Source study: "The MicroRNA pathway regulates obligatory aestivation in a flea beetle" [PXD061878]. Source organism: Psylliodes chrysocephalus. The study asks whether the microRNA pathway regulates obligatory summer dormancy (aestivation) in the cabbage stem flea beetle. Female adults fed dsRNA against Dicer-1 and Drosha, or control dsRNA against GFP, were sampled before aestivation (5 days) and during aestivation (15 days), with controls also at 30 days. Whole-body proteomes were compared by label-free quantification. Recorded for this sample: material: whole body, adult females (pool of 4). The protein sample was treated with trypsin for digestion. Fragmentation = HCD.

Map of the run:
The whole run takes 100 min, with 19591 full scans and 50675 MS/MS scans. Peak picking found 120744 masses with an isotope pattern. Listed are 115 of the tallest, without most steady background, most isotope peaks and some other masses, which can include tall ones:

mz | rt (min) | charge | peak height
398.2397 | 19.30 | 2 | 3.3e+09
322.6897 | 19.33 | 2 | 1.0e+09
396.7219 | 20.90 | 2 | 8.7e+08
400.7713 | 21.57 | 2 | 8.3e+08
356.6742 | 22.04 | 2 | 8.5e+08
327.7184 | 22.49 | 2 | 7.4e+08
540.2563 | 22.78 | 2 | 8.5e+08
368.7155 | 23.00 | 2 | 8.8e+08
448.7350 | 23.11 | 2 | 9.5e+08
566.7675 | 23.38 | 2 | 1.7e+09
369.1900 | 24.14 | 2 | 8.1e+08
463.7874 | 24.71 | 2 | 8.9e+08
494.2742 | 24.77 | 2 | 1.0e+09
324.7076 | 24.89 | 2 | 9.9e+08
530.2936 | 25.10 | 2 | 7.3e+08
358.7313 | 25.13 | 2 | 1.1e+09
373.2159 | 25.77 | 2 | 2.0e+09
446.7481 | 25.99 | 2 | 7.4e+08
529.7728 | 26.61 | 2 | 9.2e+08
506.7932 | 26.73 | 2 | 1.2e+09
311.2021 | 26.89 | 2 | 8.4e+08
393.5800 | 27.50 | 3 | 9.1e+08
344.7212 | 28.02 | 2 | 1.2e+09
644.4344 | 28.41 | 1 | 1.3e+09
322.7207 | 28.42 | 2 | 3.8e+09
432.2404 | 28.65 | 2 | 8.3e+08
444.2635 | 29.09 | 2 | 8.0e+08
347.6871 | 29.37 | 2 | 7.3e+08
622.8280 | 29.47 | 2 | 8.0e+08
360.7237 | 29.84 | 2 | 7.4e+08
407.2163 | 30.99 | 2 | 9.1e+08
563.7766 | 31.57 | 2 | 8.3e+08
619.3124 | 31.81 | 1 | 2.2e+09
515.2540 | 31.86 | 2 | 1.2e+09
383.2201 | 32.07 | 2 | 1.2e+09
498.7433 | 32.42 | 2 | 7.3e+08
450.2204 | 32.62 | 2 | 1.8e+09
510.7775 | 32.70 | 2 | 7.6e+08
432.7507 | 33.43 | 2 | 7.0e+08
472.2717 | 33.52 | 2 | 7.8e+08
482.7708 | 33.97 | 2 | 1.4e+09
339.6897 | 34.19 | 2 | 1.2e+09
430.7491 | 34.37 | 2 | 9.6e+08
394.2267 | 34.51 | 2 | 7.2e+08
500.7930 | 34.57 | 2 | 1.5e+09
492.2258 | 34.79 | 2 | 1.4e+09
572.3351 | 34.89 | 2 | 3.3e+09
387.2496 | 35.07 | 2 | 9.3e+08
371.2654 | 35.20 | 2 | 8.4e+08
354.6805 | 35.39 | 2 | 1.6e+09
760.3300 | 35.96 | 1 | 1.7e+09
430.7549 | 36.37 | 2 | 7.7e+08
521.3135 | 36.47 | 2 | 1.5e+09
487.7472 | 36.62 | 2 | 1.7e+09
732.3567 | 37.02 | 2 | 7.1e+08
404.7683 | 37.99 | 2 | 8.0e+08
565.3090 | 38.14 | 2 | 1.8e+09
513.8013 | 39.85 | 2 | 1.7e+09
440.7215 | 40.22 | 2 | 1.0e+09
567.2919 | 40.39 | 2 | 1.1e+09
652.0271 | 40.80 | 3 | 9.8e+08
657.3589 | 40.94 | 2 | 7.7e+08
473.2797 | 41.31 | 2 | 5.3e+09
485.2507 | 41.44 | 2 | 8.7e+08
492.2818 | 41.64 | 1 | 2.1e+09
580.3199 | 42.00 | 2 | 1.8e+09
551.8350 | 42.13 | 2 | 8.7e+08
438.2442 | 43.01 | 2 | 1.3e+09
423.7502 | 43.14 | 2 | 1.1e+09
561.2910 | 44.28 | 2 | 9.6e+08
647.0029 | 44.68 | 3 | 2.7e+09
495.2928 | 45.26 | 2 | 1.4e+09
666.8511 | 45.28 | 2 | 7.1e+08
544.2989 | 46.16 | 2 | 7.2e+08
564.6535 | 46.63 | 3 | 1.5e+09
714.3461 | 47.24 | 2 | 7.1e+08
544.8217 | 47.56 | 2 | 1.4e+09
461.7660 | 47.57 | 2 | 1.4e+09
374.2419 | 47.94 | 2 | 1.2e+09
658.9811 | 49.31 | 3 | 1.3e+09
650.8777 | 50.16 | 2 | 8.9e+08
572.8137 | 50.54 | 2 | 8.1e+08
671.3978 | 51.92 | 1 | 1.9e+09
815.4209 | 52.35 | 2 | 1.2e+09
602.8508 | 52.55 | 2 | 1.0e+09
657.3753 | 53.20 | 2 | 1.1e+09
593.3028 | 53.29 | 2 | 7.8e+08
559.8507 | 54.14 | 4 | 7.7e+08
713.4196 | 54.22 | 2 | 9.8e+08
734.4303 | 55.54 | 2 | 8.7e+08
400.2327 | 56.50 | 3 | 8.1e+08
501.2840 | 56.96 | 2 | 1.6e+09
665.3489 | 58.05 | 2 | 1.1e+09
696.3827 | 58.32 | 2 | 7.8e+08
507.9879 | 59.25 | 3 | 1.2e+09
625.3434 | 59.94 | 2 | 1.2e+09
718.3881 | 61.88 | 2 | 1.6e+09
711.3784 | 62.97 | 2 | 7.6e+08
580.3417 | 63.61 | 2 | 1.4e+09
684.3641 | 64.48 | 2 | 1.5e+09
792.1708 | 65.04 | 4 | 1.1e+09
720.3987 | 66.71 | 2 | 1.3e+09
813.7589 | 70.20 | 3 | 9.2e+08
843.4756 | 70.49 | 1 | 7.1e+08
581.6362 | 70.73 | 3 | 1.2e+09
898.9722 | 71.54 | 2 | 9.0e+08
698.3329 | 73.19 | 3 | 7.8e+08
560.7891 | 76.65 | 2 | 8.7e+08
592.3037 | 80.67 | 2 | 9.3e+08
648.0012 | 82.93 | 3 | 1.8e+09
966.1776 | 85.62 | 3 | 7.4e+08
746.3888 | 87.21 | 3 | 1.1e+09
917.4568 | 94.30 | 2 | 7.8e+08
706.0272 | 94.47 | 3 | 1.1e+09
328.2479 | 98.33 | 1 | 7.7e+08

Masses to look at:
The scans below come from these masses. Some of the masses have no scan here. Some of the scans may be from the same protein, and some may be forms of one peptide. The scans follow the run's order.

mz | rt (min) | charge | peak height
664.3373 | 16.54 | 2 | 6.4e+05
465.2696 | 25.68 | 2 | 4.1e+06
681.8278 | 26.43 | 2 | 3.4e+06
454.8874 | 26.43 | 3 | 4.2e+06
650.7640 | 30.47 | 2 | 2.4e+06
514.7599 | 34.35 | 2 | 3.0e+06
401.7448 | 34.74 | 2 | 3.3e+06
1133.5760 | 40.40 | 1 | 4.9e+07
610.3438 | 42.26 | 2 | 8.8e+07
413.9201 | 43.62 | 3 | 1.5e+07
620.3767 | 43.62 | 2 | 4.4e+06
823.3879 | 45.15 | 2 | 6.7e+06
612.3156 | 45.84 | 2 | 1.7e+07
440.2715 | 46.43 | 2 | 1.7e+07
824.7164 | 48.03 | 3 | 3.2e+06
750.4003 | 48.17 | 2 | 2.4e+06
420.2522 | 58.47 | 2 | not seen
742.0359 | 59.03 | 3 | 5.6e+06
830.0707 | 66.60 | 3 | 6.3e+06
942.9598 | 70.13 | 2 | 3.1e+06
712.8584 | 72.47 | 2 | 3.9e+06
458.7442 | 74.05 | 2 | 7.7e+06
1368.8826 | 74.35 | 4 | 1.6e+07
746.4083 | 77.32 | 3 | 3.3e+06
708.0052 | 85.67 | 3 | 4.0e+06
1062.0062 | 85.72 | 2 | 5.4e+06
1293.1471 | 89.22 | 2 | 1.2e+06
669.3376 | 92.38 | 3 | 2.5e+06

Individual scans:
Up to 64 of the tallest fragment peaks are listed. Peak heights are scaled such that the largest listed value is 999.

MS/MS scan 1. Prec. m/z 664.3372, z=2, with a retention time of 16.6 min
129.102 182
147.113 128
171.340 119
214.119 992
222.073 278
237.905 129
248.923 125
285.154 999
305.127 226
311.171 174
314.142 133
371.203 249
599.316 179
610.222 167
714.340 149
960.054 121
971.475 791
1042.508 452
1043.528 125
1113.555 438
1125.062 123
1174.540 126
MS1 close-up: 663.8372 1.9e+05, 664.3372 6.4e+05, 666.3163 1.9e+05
Peak identities: 129.102 -> y1-H2O | 147.113 -> y1 | 214.119 -> b2 | 285.154 -> b3 | 371.203 -> y3 | 599.316 -> y5 | 714.340 -> y6 | 971.475 -> y9 | 1042.508 -> y10 | 1113.555 -> y11
Top candidate: VNAAGSIDEVHSK via the M+1 peak (secure, 99%)

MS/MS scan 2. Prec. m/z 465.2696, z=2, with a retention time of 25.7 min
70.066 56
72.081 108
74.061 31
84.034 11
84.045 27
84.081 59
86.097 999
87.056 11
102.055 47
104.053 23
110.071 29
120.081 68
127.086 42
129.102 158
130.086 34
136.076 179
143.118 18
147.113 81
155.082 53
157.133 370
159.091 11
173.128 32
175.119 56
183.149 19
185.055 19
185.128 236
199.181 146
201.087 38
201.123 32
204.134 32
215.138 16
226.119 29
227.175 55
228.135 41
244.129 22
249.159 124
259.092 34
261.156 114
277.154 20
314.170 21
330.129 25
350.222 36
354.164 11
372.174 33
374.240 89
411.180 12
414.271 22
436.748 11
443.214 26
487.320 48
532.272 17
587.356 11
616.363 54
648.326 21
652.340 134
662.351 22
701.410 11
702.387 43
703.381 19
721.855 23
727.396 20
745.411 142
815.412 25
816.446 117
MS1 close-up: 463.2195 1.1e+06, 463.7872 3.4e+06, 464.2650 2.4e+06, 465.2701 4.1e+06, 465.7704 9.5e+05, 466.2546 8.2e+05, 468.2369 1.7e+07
Peak identities: 84.045 -> imm(E-H2O) | 84.081 -> imm(K-NH3) | 86.097 -> imm(L/I) | 87.056 -> imm(N) | 102.055 -> imm(E) | 129.102 -> y1-H2O | 130.086 -> y1-NH3 | 147.113 -> y1 | 157.133 -> a2 | 185.128 -> b2 | 199.181 -> IL-CO internal | 201.087 -> AE internal | 227.175 -> IL internal | 228.135 -> LN internal | 244.129 -> y2-NH3 | 259.092 -> EE internal | 261.156 -> y2 | 314.170 -> b3 | 330.129 -> AEE internal | 354.164 -> EEI-H2O internal | 372.174 -> EEI internal | 374.240 -> y3 | 443.214 -> b4 | 487.320 -> y4 | 616.363 -> y5 | 727.396 -> y6-H2O | 745.411 -> y6 | 816.446 -> y7
Top candidate: LAEEILNK (secure, 99%)

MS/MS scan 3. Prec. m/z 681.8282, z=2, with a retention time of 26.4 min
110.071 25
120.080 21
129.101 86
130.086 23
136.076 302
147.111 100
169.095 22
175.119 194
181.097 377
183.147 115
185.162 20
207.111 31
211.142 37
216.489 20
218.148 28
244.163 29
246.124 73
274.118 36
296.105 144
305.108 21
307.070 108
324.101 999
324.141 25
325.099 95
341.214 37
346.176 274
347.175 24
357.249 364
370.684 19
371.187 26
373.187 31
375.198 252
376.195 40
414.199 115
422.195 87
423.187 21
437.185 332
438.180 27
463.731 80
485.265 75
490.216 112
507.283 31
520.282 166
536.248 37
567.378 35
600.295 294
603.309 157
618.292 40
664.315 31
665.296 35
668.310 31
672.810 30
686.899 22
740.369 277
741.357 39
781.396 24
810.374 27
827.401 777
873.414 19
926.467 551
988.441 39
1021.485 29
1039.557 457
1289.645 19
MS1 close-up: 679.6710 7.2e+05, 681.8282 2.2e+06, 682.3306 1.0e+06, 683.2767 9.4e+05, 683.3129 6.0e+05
Peak identities: 110.071 -> imm(H) | 136.076 -> imm(Y) | 175.119 -> y1 | 296.105 -> a2 | 324.101 -> b2 | 370.684 -> y6++ | 373.187 -> C(+57.02)IV internal | 375.198 -> y3 | 414.199 -> y7++ | 437.185 -> b3 | 463.731 -> y8++ | 520.282 -> y9++ | 536.248 -> b4 | 600.295 -> y10++ | 603.309 -> y5 | 740.369 -> y6 | 810.374 -> y7-NH3 | 827.401 -> y7 | 926.467 -> y8 | 1039.557 -> y9
Top candidate: YC(+57.02)IVSHLDAER (secure, 99%)

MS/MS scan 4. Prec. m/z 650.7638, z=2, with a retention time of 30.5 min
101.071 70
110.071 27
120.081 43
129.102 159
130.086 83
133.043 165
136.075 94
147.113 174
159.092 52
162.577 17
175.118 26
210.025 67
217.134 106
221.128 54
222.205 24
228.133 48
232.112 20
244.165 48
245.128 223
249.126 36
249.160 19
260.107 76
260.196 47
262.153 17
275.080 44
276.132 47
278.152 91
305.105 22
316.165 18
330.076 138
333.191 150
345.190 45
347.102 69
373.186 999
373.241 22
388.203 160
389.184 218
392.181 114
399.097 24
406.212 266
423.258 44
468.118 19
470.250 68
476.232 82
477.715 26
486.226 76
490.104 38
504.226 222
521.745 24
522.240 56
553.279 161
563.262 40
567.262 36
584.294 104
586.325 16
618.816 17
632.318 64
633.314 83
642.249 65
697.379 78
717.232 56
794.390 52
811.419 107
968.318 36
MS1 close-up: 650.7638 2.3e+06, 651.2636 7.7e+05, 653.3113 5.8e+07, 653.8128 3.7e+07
Peak identities: 110.071 -> imm(H) | 129.102 -> y1-H2O | 130.086 -> y1-NH3 | 133.043 -> imm(C(cam)) | 147.113 -> y1 | 159.092 -> imm(W) | 316.165 -> y2-NH3 | 330.076 -> b3 | 333.191 -> y2 | 347.102 -> DAC(+57.02) internal | 406.212 -> y6++ | 470.250 -> y3 | 477.715 -> y7-NH3++ | 486.226 -> y7++ | 490.104 -> b4 | 521.745 -> y8++ | 567.262 -> y4-NH3 | 584.294 -> y4 | 642.249 -> prec-NH3++ | 697.379 -> y5 | 717.232 -> b6 | 794.390 -> y6-NH3 | 811.419 -> y6 | 968.318 -> b8
Top candidate: C(+39.99)DAC(+57.02)NLNHWK (favoured, 75%)

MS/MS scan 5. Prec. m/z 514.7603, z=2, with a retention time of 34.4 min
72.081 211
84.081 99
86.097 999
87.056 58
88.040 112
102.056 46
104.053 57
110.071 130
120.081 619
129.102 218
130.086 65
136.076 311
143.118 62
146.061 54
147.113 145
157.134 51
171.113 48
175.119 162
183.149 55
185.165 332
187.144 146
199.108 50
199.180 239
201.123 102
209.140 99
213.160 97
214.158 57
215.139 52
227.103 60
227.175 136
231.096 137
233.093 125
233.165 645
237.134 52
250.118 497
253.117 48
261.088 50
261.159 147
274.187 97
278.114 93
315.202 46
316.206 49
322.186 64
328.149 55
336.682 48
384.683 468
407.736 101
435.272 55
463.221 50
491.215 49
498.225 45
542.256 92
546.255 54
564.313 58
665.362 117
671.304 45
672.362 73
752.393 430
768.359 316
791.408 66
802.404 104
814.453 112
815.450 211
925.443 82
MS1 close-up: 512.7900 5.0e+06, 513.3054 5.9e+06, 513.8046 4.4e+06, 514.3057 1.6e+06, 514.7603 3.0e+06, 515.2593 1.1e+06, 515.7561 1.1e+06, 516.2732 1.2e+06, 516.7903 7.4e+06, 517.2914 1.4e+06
Peak identities: 84.081 -> imm(K-NH3) | 86.097 -> imm(L/I) | 102.056 -> imm(E) | 104.053 -> imm(M) | 120.081 -> imm(F) | 129.102 -> y1-H2O | 130.086 -> y1-NH3 | 136.076 -> imm(Y) | 147.113 -> y1 | 199.108 -> PE-CO internal | 227.103 -> PE internal | 231.096 -> ET internal | 233.165 -> a2 | 261.159 -> b2 | 328.149 -> PET internal | 384.683 -> y6++ | 491.215 -> PETY internal | 542.256 -> y4 | 671.304 -> y5 | 768.359 -> y6
Top candidate: FLPETYMK (probable, 95%)

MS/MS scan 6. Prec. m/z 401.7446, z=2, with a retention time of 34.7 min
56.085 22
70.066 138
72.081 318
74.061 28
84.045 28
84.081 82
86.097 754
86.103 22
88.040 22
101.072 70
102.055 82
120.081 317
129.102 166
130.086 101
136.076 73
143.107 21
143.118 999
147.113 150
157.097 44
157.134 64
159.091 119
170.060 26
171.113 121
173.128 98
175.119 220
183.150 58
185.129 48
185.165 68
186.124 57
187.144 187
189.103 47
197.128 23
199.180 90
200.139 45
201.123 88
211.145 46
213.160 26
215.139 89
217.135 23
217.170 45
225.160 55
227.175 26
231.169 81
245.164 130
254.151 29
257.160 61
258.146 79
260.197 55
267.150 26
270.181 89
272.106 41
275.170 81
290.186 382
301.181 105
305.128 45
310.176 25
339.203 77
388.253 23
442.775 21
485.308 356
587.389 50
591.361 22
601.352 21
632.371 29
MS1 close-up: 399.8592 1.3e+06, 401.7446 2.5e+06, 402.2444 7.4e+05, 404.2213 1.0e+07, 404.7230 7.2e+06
Peak identities: -
Top candidate: unidentified

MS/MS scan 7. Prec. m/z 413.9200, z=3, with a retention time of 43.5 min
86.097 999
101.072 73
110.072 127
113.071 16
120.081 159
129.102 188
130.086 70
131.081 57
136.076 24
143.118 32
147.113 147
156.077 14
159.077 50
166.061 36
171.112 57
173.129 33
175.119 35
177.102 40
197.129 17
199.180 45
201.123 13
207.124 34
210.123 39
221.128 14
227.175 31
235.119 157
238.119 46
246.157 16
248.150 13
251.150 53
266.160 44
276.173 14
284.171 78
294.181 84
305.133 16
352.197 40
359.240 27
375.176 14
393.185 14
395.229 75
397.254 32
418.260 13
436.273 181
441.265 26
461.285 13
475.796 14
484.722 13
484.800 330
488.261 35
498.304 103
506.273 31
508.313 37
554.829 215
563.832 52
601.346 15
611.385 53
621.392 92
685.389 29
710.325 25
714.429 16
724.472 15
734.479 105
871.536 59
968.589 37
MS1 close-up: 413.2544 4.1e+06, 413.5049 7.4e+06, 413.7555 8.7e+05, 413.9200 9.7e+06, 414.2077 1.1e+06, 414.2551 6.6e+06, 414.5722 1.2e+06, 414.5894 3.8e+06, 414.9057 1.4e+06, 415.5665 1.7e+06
Peak identities: 86.097 -> imm(L/I) | 110.072 -> imm(H) | 120.081 -> imm(F) | 129.102 -> y1-H2O | 130.086 -> y1-NH3 | 131.081 -> GT-CO internal | 143.118 -> a2 | 147.113 -> y1 | 159.077 -> GT internal | 171.112 -> b2 | 199.180 -> LL-CO internal | 207.124 -> PH-CO internal | 227.175 -> LL internal | 235.119 -> PH internal | 251.150 -> HL internal | 294.181 -> y2 | 393.185 -> GTPH internal | 395.229 -> y3 | 436.273 -> y7++ | 461.285 -> PHLL internal | 475.796 -> y8-H2O++ | 484.800 -> y8++ | 488.261 -> b5-H2O | 506.273 -> b5 | 508.313 -> y4 | 554.829 -> y10-H2O++ | 563.832 -> y10++ | 601.346 -> b6-H2O | 621.392 -> y5 | 714.429 -> b7-H2O | 734.479 -> y6 | 871.536 -> y7 | 968.589 -> y8
Top candidate: IGTPHLLITFK (secure, 99%)
Likely co-fragmented peptide: IKLDQSLQIITLHK (4+, m/z 413.25): 284.171 -> y2 | 397.254 -> y3 | 498.304 -> y4 | 611.385 -> y5 | 685.389 -> b6 | 724.472 -> y6

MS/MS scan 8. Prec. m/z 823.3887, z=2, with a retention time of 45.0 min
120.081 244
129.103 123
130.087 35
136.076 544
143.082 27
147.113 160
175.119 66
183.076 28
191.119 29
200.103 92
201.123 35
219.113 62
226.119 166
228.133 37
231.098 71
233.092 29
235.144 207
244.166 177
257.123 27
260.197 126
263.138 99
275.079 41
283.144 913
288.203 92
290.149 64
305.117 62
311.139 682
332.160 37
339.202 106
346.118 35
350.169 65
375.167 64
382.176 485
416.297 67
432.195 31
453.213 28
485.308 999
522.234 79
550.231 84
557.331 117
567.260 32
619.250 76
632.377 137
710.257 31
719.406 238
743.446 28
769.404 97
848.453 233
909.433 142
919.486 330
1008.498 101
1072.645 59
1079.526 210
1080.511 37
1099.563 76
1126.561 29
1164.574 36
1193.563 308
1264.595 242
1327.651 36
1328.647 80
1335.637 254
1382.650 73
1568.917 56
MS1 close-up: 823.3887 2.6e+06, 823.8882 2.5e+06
Peak identities: 120.081 -> imm(F) | 129.103 -> y1-H2O | 130.087 -> y1-NH3 | 136.076 -> imm(Y) | 143.082 -> AA internal | 147.113 -> y1 | 191.119 -> FA-CO internal | 219.113 -> FA internal | 226.119 -> PQ internal | 257.123 -> AAN internal | 260.197 -> y2 | 275.079 -> NC(+57.02) internal | 283.144 -> a2 | 290.149 -> FAA internal | 311.139 -> b2 | 332.160 -> SFP internal | 339.202 -> PQI internal | 346.118 -> ANC(+57.02) internal | 382.176 -> b3 | 453.213 -> b4 | 485.308 -> y4 | 550.231 -> b5-NH3 | 567.260 -> b5 | 632.377 -> y5 | 710.257 -> b6-NH3 | 719.406 -> y6 | 848.453 -> y7 | 919.486 -> y8 | 1079.526 -> y9 | 1193.563 -> y10 | 1264.595 -> y11 | 1335.637 -> y12
Top candidate: YFAANC(+57.02)AESFPQIK (secure, 99%)

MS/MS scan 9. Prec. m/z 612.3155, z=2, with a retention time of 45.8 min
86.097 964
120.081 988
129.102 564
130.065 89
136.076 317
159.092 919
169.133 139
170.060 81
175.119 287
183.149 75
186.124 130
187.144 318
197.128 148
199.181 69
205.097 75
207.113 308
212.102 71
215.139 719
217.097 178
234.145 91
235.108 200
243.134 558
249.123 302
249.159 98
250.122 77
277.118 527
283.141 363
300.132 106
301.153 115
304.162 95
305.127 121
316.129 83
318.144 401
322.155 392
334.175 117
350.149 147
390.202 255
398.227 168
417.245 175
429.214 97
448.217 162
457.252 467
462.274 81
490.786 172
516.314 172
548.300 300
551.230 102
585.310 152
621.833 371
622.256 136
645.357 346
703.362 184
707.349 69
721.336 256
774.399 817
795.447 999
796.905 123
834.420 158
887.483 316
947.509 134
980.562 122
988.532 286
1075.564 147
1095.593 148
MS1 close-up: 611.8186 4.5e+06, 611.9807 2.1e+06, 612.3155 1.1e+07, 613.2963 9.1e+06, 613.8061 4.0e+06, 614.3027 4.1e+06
Peak identities: 86.097 -> imm(L/I) | 120.081 -> imm(F) | 129.102 -> y1-H2O | 234.145 -> y2 | 249.123 -> a2 | 277.118 -> b2 | 390.202 -> b3 | 551.230 -> y5 | 721.336 -> y7 | 834.420 -> y8 | 947.509 -> y9
Top candidate: FELLVASDDSK (probable, 90%)

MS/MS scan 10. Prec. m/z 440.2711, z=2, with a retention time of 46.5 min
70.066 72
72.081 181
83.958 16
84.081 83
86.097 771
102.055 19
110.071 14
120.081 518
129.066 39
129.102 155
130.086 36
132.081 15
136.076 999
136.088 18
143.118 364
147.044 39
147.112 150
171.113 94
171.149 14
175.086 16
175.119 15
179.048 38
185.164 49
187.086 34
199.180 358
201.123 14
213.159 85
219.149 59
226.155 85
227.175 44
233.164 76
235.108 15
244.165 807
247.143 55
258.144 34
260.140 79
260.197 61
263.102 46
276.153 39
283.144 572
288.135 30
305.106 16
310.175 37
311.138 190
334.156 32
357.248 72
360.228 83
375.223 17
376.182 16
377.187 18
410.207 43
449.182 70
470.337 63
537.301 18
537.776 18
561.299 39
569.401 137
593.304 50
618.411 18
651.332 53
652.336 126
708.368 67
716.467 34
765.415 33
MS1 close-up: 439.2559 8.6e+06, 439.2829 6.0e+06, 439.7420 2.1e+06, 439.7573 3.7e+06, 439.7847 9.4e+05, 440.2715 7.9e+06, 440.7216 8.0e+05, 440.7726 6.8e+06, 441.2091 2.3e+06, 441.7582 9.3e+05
Peak identities: 70.066 -> imm(P) | 72.081 -> imm(V) | 84.081 -> imm(K-NH3) | 86.097 -> imm(L/I) | 120.081 -> imm(F) | 129.102 -> y1-H2O | 130.086 -> y1-NH3 | 136.076 -> imm(Y) | 147.112 -> y1 | 185.164 -> VL-CO internal | 199.180 -> LI-CO internal | 213.159 -> VL internal | 219.149 -> FV-CO internal | 226.155 -> y2-H2O | 227.175 -> LI internal | 244.165 -> y2 | 247.143 -> FV internal | 283.144 -> a2 | 311.138 -> b2 | 357.248 -> y3 | 360.228 -> FVL internal | 410.207 -> b3 | 470.337 -> y4 | 569.401 -> y5 | 716.467 -> y6
Top candidate: YFVLIPK (secure, 99%)

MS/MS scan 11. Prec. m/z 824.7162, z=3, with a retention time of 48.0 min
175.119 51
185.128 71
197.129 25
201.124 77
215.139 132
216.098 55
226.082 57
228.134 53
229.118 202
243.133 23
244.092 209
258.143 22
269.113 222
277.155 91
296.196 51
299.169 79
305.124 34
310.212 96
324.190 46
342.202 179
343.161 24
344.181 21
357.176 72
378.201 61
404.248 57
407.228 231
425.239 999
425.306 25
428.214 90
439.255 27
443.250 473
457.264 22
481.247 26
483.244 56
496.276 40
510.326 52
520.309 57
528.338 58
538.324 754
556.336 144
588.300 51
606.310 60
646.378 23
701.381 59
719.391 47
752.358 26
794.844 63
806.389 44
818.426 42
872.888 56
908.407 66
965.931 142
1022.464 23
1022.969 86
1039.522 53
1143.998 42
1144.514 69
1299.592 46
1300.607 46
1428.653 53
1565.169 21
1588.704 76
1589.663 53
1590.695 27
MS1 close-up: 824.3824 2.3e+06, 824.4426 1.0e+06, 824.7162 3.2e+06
Peak identities: 185.128 -> b2 | 258.143 -> y2-H2O | 299.169 -> b3 | 404.248 -> y3 | 428.214 -> b4 | 646.378 -> y5 | 794.844 -> y12++ | 872.888 -> y14++ | 908.407 -> y15++ | 965.931 -> y16++ | 1022.464 -> y17++ | 1022.969 -> y17++ isotope | 1039.522 -> y8 | 1143.998 -> y19++ | 1299.592 -> y10 | 1300.607 -> y10 isotope | 1428.653 -> y11 | 1588.704 -> y12
Top candidate: ALNEIDAGVC(+57.02)EEMTYEEIKEK via the M+1 peak (secure, 99%)

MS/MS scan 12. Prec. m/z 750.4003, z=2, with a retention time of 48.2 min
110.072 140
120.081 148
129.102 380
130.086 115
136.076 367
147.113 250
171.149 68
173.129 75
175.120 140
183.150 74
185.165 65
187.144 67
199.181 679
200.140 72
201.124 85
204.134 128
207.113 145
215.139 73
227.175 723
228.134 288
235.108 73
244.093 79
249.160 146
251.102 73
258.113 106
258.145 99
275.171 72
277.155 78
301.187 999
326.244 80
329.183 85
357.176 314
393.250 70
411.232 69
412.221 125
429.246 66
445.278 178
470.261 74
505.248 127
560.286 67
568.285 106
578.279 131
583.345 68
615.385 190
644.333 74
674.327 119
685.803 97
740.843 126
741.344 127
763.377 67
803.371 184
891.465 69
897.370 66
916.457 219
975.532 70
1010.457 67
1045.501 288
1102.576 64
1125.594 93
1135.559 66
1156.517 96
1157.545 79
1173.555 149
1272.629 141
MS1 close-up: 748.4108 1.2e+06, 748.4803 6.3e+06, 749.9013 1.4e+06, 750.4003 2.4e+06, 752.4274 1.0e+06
Peak identities: 129.102 -> y1-H2O | 130.086 -> y1-NH3 | 147.113 -> y1 | 199.181 -> a2 | 200.140 -> VQ-CO internal | 204.134 -> y2 | 227.175 -> b2 | 228.134 -> VQ internal | 244.093 -> EN internal | 301.187 -> y3 | 326.244 -> b3 | 357.176 -> VQE internal | 411.232 -> y4-H2O | 412.221 -> y4-NH3 | 429.246 -> y4 | 470.261 -> IVQE internal | 560.286 -> y5 | 578.279 -> y10-H2O++ | 583.345 -> b5 | 674.327 -> y6 | 803.371 -> y7 | 916.457 -> y8 | 1045.501 -> y9 | 1173.555 -> y10 | 1272.629 -> y11
Top candidate: LIVQEIENMQPGK via the M+1 peak (secure, 99%)

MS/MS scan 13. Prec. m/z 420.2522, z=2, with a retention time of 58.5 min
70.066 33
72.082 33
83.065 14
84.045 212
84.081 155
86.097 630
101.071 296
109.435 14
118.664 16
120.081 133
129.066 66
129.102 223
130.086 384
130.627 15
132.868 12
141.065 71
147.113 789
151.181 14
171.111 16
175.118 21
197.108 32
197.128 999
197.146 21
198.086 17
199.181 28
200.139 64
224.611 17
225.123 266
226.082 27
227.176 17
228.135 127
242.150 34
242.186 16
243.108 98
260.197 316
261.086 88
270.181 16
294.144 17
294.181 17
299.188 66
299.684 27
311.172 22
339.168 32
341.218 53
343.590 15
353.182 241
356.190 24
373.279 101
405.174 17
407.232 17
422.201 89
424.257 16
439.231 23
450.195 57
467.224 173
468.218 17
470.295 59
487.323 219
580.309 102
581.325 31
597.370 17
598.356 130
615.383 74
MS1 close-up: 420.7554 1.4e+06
Peak identities: 84.045 -> a1 | 84.081 -> imm(K-NH3) | 86.097 -> imm(L/I) | 101.071 -> imm(Q) | 129.102 -> y1-H2O | 130.086 -> y1-NH3 | 147.113 -> y1 | 197.128 -> a2 | 199.181 -> LI-CO internal | 200.139 -> NL-CO internal | 225.123 -> b2 | 227.176 -> LI internal | 228.135 -> NL internal | 242.150 -> LQ internal | 242.186 -> y2-H2O | 243.108 -> QN internal | 260.197 -> y2 | 299.684 -> y5-NH3++ | 341.218 -> NLI internal | 353.182 -> b3 | 356.190 -> LQN internal | 373.279 -> y3 | 439.231 -> a4 | 450.195 -> b4-NH3 | 467.224 -> b4 | 470.295 -> y4-NH3 | 487.323 -> y4 | 580.309 -> b5 | 598.356 -> y5-NH3 | 615.383 -> y5
Top candidate: (-17.03)-QLQNLIK (secure, 99%)

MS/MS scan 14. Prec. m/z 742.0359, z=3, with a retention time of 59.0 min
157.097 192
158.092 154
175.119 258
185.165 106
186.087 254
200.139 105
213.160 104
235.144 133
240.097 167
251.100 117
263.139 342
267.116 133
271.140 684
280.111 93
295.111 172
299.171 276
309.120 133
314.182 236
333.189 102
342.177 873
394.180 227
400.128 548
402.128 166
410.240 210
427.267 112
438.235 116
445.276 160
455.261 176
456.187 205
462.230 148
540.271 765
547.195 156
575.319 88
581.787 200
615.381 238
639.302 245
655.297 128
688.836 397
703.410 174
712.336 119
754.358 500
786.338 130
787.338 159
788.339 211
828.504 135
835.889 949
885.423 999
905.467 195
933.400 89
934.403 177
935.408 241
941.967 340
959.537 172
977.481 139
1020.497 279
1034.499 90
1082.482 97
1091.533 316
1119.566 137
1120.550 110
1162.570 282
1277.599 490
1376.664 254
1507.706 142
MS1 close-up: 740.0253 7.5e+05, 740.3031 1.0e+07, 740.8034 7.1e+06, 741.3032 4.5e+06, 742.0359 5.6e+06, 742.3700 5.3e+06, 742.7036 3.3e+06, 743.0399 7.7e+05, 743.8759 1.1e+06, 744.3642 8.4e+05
Peak identities: 157.097 -> b2 | 158.092 -> y1-NH3 | 175.119 -> y1 | 185.165 -> IV-CO internal | 186.087 -> NA internal | 213.160 -> IV internal | 235.144 -> VY-CO internal | 263.139 -> VY internal | 267.116 -> YM-CO internal | 271.140 -> b3 | 295.111 -> YM internal | 299.171 -> NAI internal | 314.182 -> a4 | 333.189 -> y3 | 342.177 -> b4 | 394.180 -> VYM internal | 427.267 -> a5 | 438.235 -> b5-NH3 | 455.261 -> b5 | 462.230 -> y4 | 575.319 -> y5 | 581.787 -> y11++ | 639.302 -> y12++ | 688.836 -> y13++ | 703.410 -> y6 | 754.358 -> y14++ | 835.889 -> y15++ | 885.423 -> y16++ | 905.467 -> y8 | 941.967 -> y17++ | 977.481 -> y18++ | 1020.497 -> y9 | 1034.499 -> y19++ | 1091.533 -> y10 | 1162.570 -> y11 | 1277.599 -> y12 | 1376.664 -> y13 | 1507.706 -> y14
Top candidate: GVNAIVYMVDAADSDKIEASR (secure, 99%)

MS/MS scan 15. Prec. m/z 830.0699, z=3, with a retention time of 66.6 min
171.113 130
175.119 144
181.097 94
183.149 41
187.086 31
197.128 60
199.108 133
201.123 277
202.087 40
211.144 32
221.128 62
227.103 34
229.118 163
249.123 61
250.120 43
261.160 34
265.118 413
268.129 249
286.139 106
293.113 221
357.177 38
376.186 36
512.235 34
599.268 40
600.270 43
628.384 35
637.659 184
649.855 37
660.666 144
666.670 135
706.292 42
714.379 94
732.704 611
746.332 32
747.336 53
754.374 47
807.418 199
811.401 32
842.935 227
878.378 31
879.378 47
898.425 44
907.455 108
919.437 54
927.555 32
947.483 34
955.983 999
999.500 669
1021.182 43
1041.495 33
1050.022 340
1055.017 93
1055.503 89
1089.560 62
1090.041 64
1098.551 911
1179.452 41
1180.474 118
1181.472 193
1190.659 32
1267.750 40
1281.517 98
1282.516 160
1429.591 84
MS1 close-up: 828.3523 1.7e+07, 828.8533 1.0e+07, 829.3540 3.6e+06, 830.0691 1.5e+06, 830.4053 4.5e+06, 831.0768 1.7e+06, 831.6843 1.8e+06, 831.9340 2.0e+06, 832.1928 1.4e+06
Peak identities: 171.113 -> PT-CO internal | 175.119 -> y1 | 181.097 -> PT-H2O internal | 199.108 -> PT internal | 201.123 -> VT internal | 227.103 -> EP internal | 229.118 -> EV internal | 265.118 -> a2 | 268.129 -> PTS-H2O internal | 286.139 -> PTS internal | 293.113 -> b2 | 512.235 -> PTSPE internal | 649.855 -> y11++ | 714.379 -> y12++ | 732.704 -> y19+++ | 807.418 -> y13++ | 842.935 -> y14++ | 907.455 -> y15++ | 955.983 -> y16++ | 999.500 -> y17++ | 1050.022 -> y18++ | 1090.041 -> y19-NH3++ | 1098.551 -> y19++
Top candidate: YEPTSPEAWEEVVVTVERPDR (secure, 99%)

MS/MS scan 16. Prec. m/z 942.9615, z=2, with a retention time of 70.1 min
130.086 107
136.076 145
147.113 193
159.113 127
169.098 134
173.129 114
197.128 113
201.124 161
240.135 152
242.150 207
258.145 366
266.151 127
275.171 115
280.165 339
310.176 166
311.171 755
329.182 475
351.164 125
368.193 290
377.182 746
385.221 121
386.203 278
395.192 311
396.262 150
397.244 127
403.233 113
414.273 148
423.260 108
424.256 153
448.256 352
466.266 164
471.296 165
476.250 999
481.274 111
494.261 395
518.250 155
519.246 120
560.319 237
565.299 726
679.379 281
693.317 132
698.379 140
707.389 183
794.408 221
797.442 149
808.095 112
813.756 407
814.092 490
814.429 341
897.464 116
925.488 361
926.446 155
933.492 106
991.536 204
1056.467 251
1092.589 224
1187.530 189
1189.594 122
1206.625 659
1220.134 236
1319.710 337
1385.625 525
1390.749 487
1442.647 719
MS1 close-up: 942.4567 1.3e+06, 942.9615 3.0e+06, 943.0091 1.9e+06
Peak identities: 130.086 -> y1-NH3 | 136.076 -> imm(Y) | 147.113 -> y1 | 242.150 -> b3 | 258.145 -> y2-NH3 | 275.171 -> y2 | 311.171 -> b4-H2O | 329.182 -> b4 | 385.221 -> y3-H2O | 386.203 -> y3-NH3 | 403.233 -> y3 | 424.256 -> b5-H2O | 481.274 -> b6-H2O | 679.379 -> y5 | 693.317 -> y11++ | 794.408 -> y6 | 1187.530 -> y9 | 1385.625 -> y11 | 1442.647 -> y12
Top candidate: AGISLGPTMMMDIYQQK via the M+1 peak (secure, 99%)

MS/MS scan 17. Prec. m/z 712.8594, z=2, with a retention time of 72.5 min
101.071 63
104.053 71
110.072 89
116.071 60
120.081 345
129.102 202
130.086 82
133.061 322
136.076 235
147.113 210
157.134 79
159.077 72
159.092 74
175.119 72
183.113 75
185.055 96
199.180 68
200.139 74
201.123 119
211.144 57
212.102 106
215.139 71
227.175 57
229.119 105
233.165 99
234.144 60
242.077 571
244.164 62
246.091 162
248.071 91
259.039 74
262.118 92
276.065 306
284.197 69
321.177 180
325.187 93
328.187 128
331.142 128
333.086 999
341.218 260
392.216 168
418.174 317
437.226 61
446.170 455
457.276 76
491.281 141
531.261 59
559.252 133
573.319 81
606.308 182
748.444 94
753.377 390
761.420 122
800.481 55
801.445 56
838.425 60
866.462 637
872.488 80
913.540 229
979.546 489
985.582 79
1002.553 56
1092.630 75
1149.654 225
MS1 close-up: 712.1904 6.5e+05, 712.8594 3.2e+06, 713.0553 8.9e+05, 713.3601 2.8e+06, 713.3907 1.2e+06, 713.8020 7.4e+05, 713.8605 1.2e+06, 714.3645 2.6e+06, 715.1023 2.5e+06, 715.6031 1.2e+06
Peak identities: 120.081 -> imm(F) | 129.102 -> y1-H2O | 130.086 -> y1-NH3 | 147.113 -> y1 | 159.077 -> AS internal | 199.180 -> LI-CO internal | 227.175 -> LI internal | 234.144 -> y2 | 248.071 -> a2 | 276.065 -> b2 | 284.197 -> GLI internal | 321.177 -> y3 | 331.142 -> C(+57.02)GL internal | 333.086 -> b3 | 392.216 -> y4 | 418.174 -> a4 | 446.170 -> b4 | 491.281 -> y5 | 531.261 -> a5 | 559.252 -> b5 | 606.308 -> y6 | 753.377 -> y7 | 866.462 -> y8 | 979.546 -> y9 | 1092.630 -> y10 | 1149.654 -> y11
Top candidate: DC(+57.02)GLILFDVASSK (secure, 99%)

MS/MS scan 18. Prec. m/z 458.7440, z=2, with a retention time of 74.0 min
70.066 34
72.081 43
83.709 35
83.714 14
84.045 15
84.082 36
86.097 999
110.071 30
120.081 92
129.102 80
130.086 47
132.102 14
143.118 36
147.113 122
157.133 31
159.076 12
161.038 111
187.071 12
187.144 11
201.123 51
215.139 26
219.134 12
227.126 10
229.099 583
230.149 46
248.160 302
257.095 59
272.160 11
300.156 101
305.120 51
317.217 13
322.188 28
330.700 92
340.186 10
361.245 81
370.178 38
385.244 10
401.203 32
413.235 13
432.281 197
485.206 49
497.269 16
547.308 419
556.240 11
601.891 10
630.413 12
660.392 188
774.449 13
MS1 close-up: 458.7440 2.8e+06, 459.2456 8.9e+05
Peak identities: 84.082 -> imm(K-NH3) | 86.097 -> imm(L/I) | 129.102 -> y1-H2O | 130.086 -> y1-NH3 | 147.113 -> y1 | 159.076 -> DA-CO internal | 187.071 -> DA internal | 187.144 -> IT-CO internal | 215.139 -> IT internal | 229.099 -> a2 | 230.149 -> y2-H2O | 248.160 -> y2 | 257.095 -> b2 | 300.156 -> LDA internal | 322.188 -> y6-NH3++ | 330.700 -> y6++ | 361.245 -> y3 | 370.178 -> b3 | 401.203 -> DAIT internal | 432.281 -> y4 | 485.206 -> b4 | 547.308 -> y5 | 556.240 -> b5 | 660.392 -> y6
Top candidate: C(+39.99)ILDAITK (favoured, 75%)

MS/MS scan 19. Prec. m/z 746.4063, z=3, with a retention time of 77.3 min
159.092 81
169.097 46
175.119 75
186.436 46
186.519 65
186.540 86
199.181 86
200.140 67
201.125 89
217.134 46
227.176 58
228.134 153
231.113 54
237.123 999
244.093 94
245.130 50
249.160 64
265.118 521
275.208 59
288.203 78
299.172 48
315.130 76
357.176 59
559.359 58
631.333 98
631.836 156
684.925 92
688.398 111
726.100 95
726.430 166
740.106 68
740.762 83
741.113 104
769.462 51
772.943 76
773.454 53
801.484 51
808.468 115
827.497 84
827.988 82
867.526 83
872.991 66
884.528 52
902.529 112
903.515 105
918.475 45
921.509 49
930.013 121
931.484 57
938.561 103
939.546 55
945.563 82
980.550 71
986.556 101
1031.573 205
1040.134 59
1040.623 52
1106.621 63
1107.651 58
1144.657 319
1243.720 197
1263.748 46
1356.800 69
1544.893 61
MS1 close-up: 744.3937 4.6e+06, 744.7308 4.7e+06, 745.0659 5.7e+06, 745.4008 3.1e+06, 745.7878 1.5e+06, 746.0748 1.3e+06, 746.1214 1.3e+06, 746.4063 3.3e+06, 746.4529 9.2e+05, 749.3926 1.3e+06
Peak identities: -
Top candidate: unassigned

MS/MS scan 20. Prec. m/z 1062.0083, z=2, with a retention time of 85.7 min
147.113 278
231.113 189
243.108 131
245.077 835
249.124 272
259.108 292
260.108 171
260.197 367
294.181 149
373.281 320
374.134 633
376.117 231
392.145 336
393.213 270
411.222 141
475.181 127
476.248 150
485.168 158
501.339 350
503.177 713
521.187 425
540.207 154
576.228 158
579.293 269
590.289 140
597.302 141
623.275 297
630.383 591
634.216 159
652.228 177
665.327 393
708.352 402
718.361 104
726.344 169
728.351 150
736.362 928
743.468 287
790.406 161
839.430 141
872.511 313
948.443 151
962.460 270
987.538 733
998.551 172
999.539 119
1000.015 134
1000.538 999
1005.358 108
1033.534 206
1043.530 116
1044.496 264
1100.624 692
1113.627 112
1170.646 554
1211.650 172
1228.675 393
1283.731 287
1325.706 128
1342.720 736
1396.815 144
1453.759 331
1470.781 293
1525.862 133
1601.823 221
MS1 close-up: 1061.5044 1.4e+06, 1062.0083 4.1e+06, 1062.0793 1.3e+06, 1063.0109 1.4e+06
Peak identities: 147.113 -> y1 | 243.108 -> QN internal | 245.077 -> DE internal | 249.124 -> a2 | 259.108 -> b2-H2O | 260.108 -> MQ internal | 260.197 -> y2 | 373.281 -> y3 | 374.134 -> b3-H2O | 376.117 -> DEM internal | 392.145 -> b3 | 501.339 -> y4 | 503.177 -> b4-H2O | 521.187 -> b4 | 630.383 -> y5 | 634.216 -> b5-H2O | 652.228 -> b5 | 743.468 -> y6 | 872.511 -> y7 | 987.538 -> y8 | 1005.358 -> b8-NH3 | 1100.624 -> y9 | 1211.650 -> y10-NH3 | 1228.675 -> y10 | 1325.706 -> y11-NH3 | 1342.720 -> y11 | 1453.759 -> y12-NH3 | 1470.781 -> y12 | 1601.823 -> y13
Top candidate: EFDEMQNQLDEIEQLLK via the M+1 peak (secure, 99%)

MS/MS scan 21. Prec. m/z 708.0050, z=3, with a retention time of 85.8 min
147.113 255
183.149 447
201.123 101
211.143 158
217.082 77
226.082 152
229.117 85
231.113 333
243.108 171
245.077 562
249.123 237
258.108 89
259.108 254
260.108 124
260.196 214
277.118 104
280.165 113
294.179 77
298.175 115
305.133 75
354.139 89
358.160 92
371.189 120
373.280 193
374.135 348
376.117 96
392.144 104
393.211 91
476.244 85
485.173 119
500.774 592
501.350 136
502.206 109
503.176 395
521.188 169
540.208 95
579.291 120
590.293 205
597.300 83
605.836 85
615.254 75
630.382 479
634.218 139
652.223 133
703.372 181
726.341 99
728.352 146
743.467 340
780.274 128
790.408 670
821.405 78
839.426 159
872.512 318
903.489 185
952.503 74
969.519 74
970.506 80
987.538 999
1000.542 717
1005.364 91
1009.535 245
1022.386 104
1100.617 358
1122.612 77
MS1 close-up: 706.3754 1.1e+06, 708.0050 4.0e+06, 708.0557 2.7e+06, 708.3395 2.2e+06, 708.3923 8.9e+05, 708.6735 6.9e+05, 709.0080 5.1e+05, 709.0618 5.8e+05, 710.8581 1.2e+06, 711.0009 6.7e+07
Peak identities: 147.113 -> y1 | 201.123 -> LD-CO internal | 217.082 -> DE-CO internal | 229.117 -> LD internal | 243.108 -> QN internal | 245.077 -> DE internal | 249.123 -> a2 | 258.108 -> EQ internal | 259.108 -> b2-H2O | 260.108 -> MQ internal | 260.196 -> y2 | 277.118 -> b2 | 358.160 -> LDE internal | 371.189 -> IEQ internal | 373.280 -> y3 | 374.135 -> b3-H2O | 376.117 -> DEM internal | 392.144 -> b3 | 502.206 -> MQNQ internal | 503.176 -> b4-H2O | 521.188 -> b4 | 605.836 -> y10-H2O++ | 630.382 -> y5 | 634.218 -> b5-H2O | 652.223 -> b5 | 743.467 -> y6 | 872.512 -> y7 | 969.519 -> y8-H2O | 970.506 -> y8-NH3 | 987.538 -> y8 | 1005.364 -> b8-NH3 | 1022.386 -> b8 | 1100.617 -> y9
Top candidate: EFDEMQNQLDEIEQLLK (secure, 99%)

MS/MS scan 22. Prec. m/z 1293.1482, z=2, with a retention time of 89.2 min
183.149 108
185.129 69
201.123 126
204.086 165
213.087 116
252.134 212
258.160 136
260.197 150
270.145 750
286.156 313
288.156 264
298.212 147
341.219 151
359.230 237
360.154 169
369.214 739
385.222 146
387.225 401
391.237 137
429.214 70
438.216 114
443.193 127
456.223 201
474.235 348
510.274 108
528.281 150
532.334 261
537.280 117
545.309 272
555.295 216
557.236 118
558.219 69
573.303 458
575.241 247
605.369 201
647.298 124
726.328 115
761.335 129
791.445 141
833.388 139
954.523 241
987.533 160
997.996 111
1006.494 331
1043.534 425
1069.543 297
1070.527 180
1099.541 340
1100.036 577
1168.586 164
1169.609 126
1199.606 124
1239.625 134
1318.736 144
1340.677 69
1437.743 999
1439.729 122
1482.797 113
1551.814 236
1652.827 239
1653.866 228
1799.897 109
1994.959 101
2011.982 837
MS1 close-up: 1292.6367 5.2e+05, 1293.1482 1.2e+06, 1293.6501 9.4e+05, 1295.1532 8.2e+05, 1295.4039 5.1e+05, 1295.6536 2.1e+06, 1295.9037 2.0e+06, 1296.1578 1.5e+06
Peak identities: 201.123 -> TV internal | 213.087 -> PD internal | 258.160 -> VW-CO internal | 260.197 -> y2 | 270.145 -> b3-H2O | 286.156 -> VW internal | 288.156 -> b3 | 359.230 -> a4 | 360.154 -> PDF internal | 369.214 -> b4-H2O | 387.225 -> b4 | 391.237 -> y3 | 474.235 -> STVW internal | 545.309 -> a5 | 555.295 -> b5-H2O | 573.303 -> b5 | 605.369 -> y5 | 791.445 -> y6 | 954.523 -> y7 | 997.996 -> y17-NH3++ | 1006.494 -> y17++ | 1069.543 -> y8 | 1099.541 -> y18++ | 1100.036 -> y18++ isotope | 1168.586 -> y9 | 1199.606 -> y20++ | 1239.625 -> y10 | 1340.677 -> y11 | 1437.743 -> y12 | 1551.814 -> y13 | 1652.827 -> y14 | 1799.897 -> y15 | 1994.959 -> y17-NH3 | 2011.982 -> y17
Top candidate: VSTVWPDFTNPTAVDYWTLMLK via the M+1 peak (secure, 99%)

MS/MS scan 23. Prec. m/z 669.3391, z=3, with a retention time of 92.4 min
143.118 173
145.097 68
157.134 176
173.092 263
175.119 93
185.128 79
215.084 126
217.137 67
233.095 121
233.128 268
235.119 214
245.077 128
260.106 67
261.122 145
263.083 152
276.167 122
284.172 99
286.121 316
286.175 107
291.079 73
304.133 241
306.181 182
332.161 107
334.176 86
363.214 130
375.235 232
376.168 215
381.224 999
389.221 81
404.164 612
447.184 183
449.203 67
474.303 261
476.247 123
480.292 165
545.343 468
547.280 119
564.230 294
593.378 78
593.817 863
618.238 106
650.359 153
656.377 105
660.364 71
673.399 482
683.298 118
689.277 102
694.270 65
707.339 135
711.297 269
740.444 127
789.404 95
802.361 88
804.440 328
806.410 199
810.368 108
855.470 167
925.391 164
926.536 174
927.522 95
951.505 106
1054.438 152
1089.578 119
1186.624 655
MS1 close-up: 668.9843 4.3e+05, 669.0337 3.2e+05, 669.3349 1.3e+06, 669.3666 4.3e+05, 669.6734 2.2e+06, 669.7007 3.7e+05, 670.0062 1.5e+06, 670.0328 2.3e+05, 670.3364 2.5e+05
Peak identities: 263.083 -> a2 | 284.172 -> y2 | 286.121 -> MTA-H2O internal | 286.175 -> TAL internal | 291.079 -> b2 | 304.133 -> MTA internal | 332.161 -> PYA internal | 363.214 -> y3-H2O | 376.168 -> a3 | 381.224 -> y3 | 404.164 -> b3 | 447.184 -> PYAD internal | 480.292 -> y4 | 593.378 -> y5 | 593.817 -> y10++ | 618.238 -> b5-H2O | 650.359 -> y11++ | 689.277 -> b6-H2O | 707.339 -> PYADFL internal | 740.444 -> y6 | 802.361 -> b7-H2O | 855.470 -> y7 | 1089.578 -> y9 | 1186.624 -> y10
Top candidate: C(+39.99)FIMTALPYADFLVPHK (favoured, 75%)

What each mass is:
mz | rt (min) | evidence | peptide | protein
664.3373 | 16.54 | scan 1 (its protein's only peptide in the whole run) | VNAAGSIDEVHSK via the M+1 peak | Thymidylate kinase (A0A9P0D4I4) (rests on one peptide)
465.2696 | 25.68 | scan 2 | LAEEILNK | Laminin subunit beta-1 (A0A9P0CS25)
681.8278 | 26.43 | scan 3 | YC(+57.02)IVSHLDAER | Laminin subunit beta-1 (A0A9P0CS25)
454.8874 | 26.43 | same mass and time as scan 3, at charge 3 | YC(+57.02)IVSHLDAER | Laminin subunit beta-1 (A0A9P0CS25)
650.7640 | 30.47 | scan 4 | C(+39.99)DAC(+57.02)NLNHWK (uncertain) | Laminin subunit beta-1 (A0A9P0CS25), if the peptide is right
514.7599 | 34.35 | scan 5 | FLPETYMK | Ku domain-containing protein (A0A9P0G8Q2)
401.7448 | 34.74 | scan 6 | no label | -
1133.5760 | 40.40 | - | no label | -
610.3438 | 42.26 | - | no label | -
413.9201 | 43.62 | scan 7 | IGTPHLLITFK | Ku domain-containing protein (A0A9P0G8Q2)
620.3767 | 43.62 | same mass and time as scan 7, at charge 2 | IGTPHLLITFK | Ku domain-containing protein (A0A9P0G8Q2)
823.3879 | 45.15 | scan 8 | YFAANC(+57.02)AESFPQIK | Laminin subunit beta-1 (A0A9P0CS25)
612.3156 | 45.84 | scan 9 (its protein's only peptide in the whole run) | FELLVASDDSK | P-type domain-containing protein (A0A9P0G2X7) (rests on one peptide)
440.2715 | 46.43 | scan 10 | YFVLIPK | Ku domain-containing protein (A0A9P0G8Q2)
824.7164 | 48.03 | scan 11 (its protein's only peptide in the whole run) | ALNEIDAGVC(+57.02)EEMTYEEIKEK via the M+1 peak | 6-phosphofructo-2-kinase domain-containing protein (A0A9P0CM16) (rests on one peptide)
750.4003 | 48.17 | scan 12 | LIVQEIENMQPGK via the M+1 peak | Ku domain-containing protein (A0A9P0G8Q2)
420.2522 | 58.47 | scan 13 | (-17.03)-QLQNLIK | Laminin subunit beta-1 (A0A9P0CS25)
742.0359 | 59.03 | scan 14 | GVNAIVYMVDAADSDKIEASR | ADP-ribosylation factor-like protein 8B-A (A0A9P0D696)
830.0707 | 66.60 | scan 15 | YEPTSPEAWEEVVVTVERPDR | Laminin subunit beta-1 (A0A9P0CS25)
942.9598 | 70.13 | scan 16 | AGISLGPTMMMDIYQQK via the M+1 peak | Ku domain-containing protein (A0A9P0G8Q2)
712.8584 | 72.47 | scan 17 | DC(+57.02)GLILFDVASSK | Ku domain-containing protein (A0A9P0G8Q2)
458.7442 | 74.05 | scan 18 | C(+39.99)ILDAITK (uncertain) | Laminin subunit beta-1 (A0A9P0CS25), if the peptide is right
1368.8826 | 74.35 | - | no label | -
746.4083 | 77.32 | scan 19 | no label | -
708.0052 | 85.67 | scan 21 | EFDEMQNQLDEIEQLLK | Laminin subunit beta-1 (A0A9P0CS25)
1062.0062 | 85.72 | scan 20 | EFDEMQNQLDEIEQLLK via the M+1 peak | Laminin subunit beta-1 (A0A9P0CS25)
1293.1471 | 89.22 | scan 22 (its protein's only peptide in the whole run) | VSTVWPDFTNPTAVDYWTLMLK via the M+1 peak | P-type domain-containing protein (A0A9P0G2X7) (rests on one peptide)
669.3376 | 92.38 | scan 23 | C(+39.99)FIMTALPYADFLVPHK (uncertain) | Ku domain-containing protein (A0A9P0G8Q2), if the peptide is right

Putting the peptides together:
- Scans 2, 3, 8, 13, 15, 20 and 21: 6 peptides of Laminin subunit beta-1 (PSYICH_LOCUS4601, A0A9P0CS25). These scans cover residues 81-91, 183-196, 631-651, 1222-1238, 1518-1525 and 1751-1757 of its 1777 residues. Scans 4 and 18 may belong here too.
- Scans 5, 7, 10, 12, 16 and 17: 6 peptides of Ku domain-containing protein (PSYICH_LOCUS2976, A0A9P0G8Q2). These scans cover residues 8-20, 75-87, 204-214, 311-318, 366-372 and 427-443 of its 495 residues. Scan 23 may belong here too.
- Scans 9 and 22: 2 peptides of P-type domain-containing protein (PSYICH_LOCUS518, A0A9P0G2X7). These scans cover residues 556-577 and 897-907 of its 1008 residues.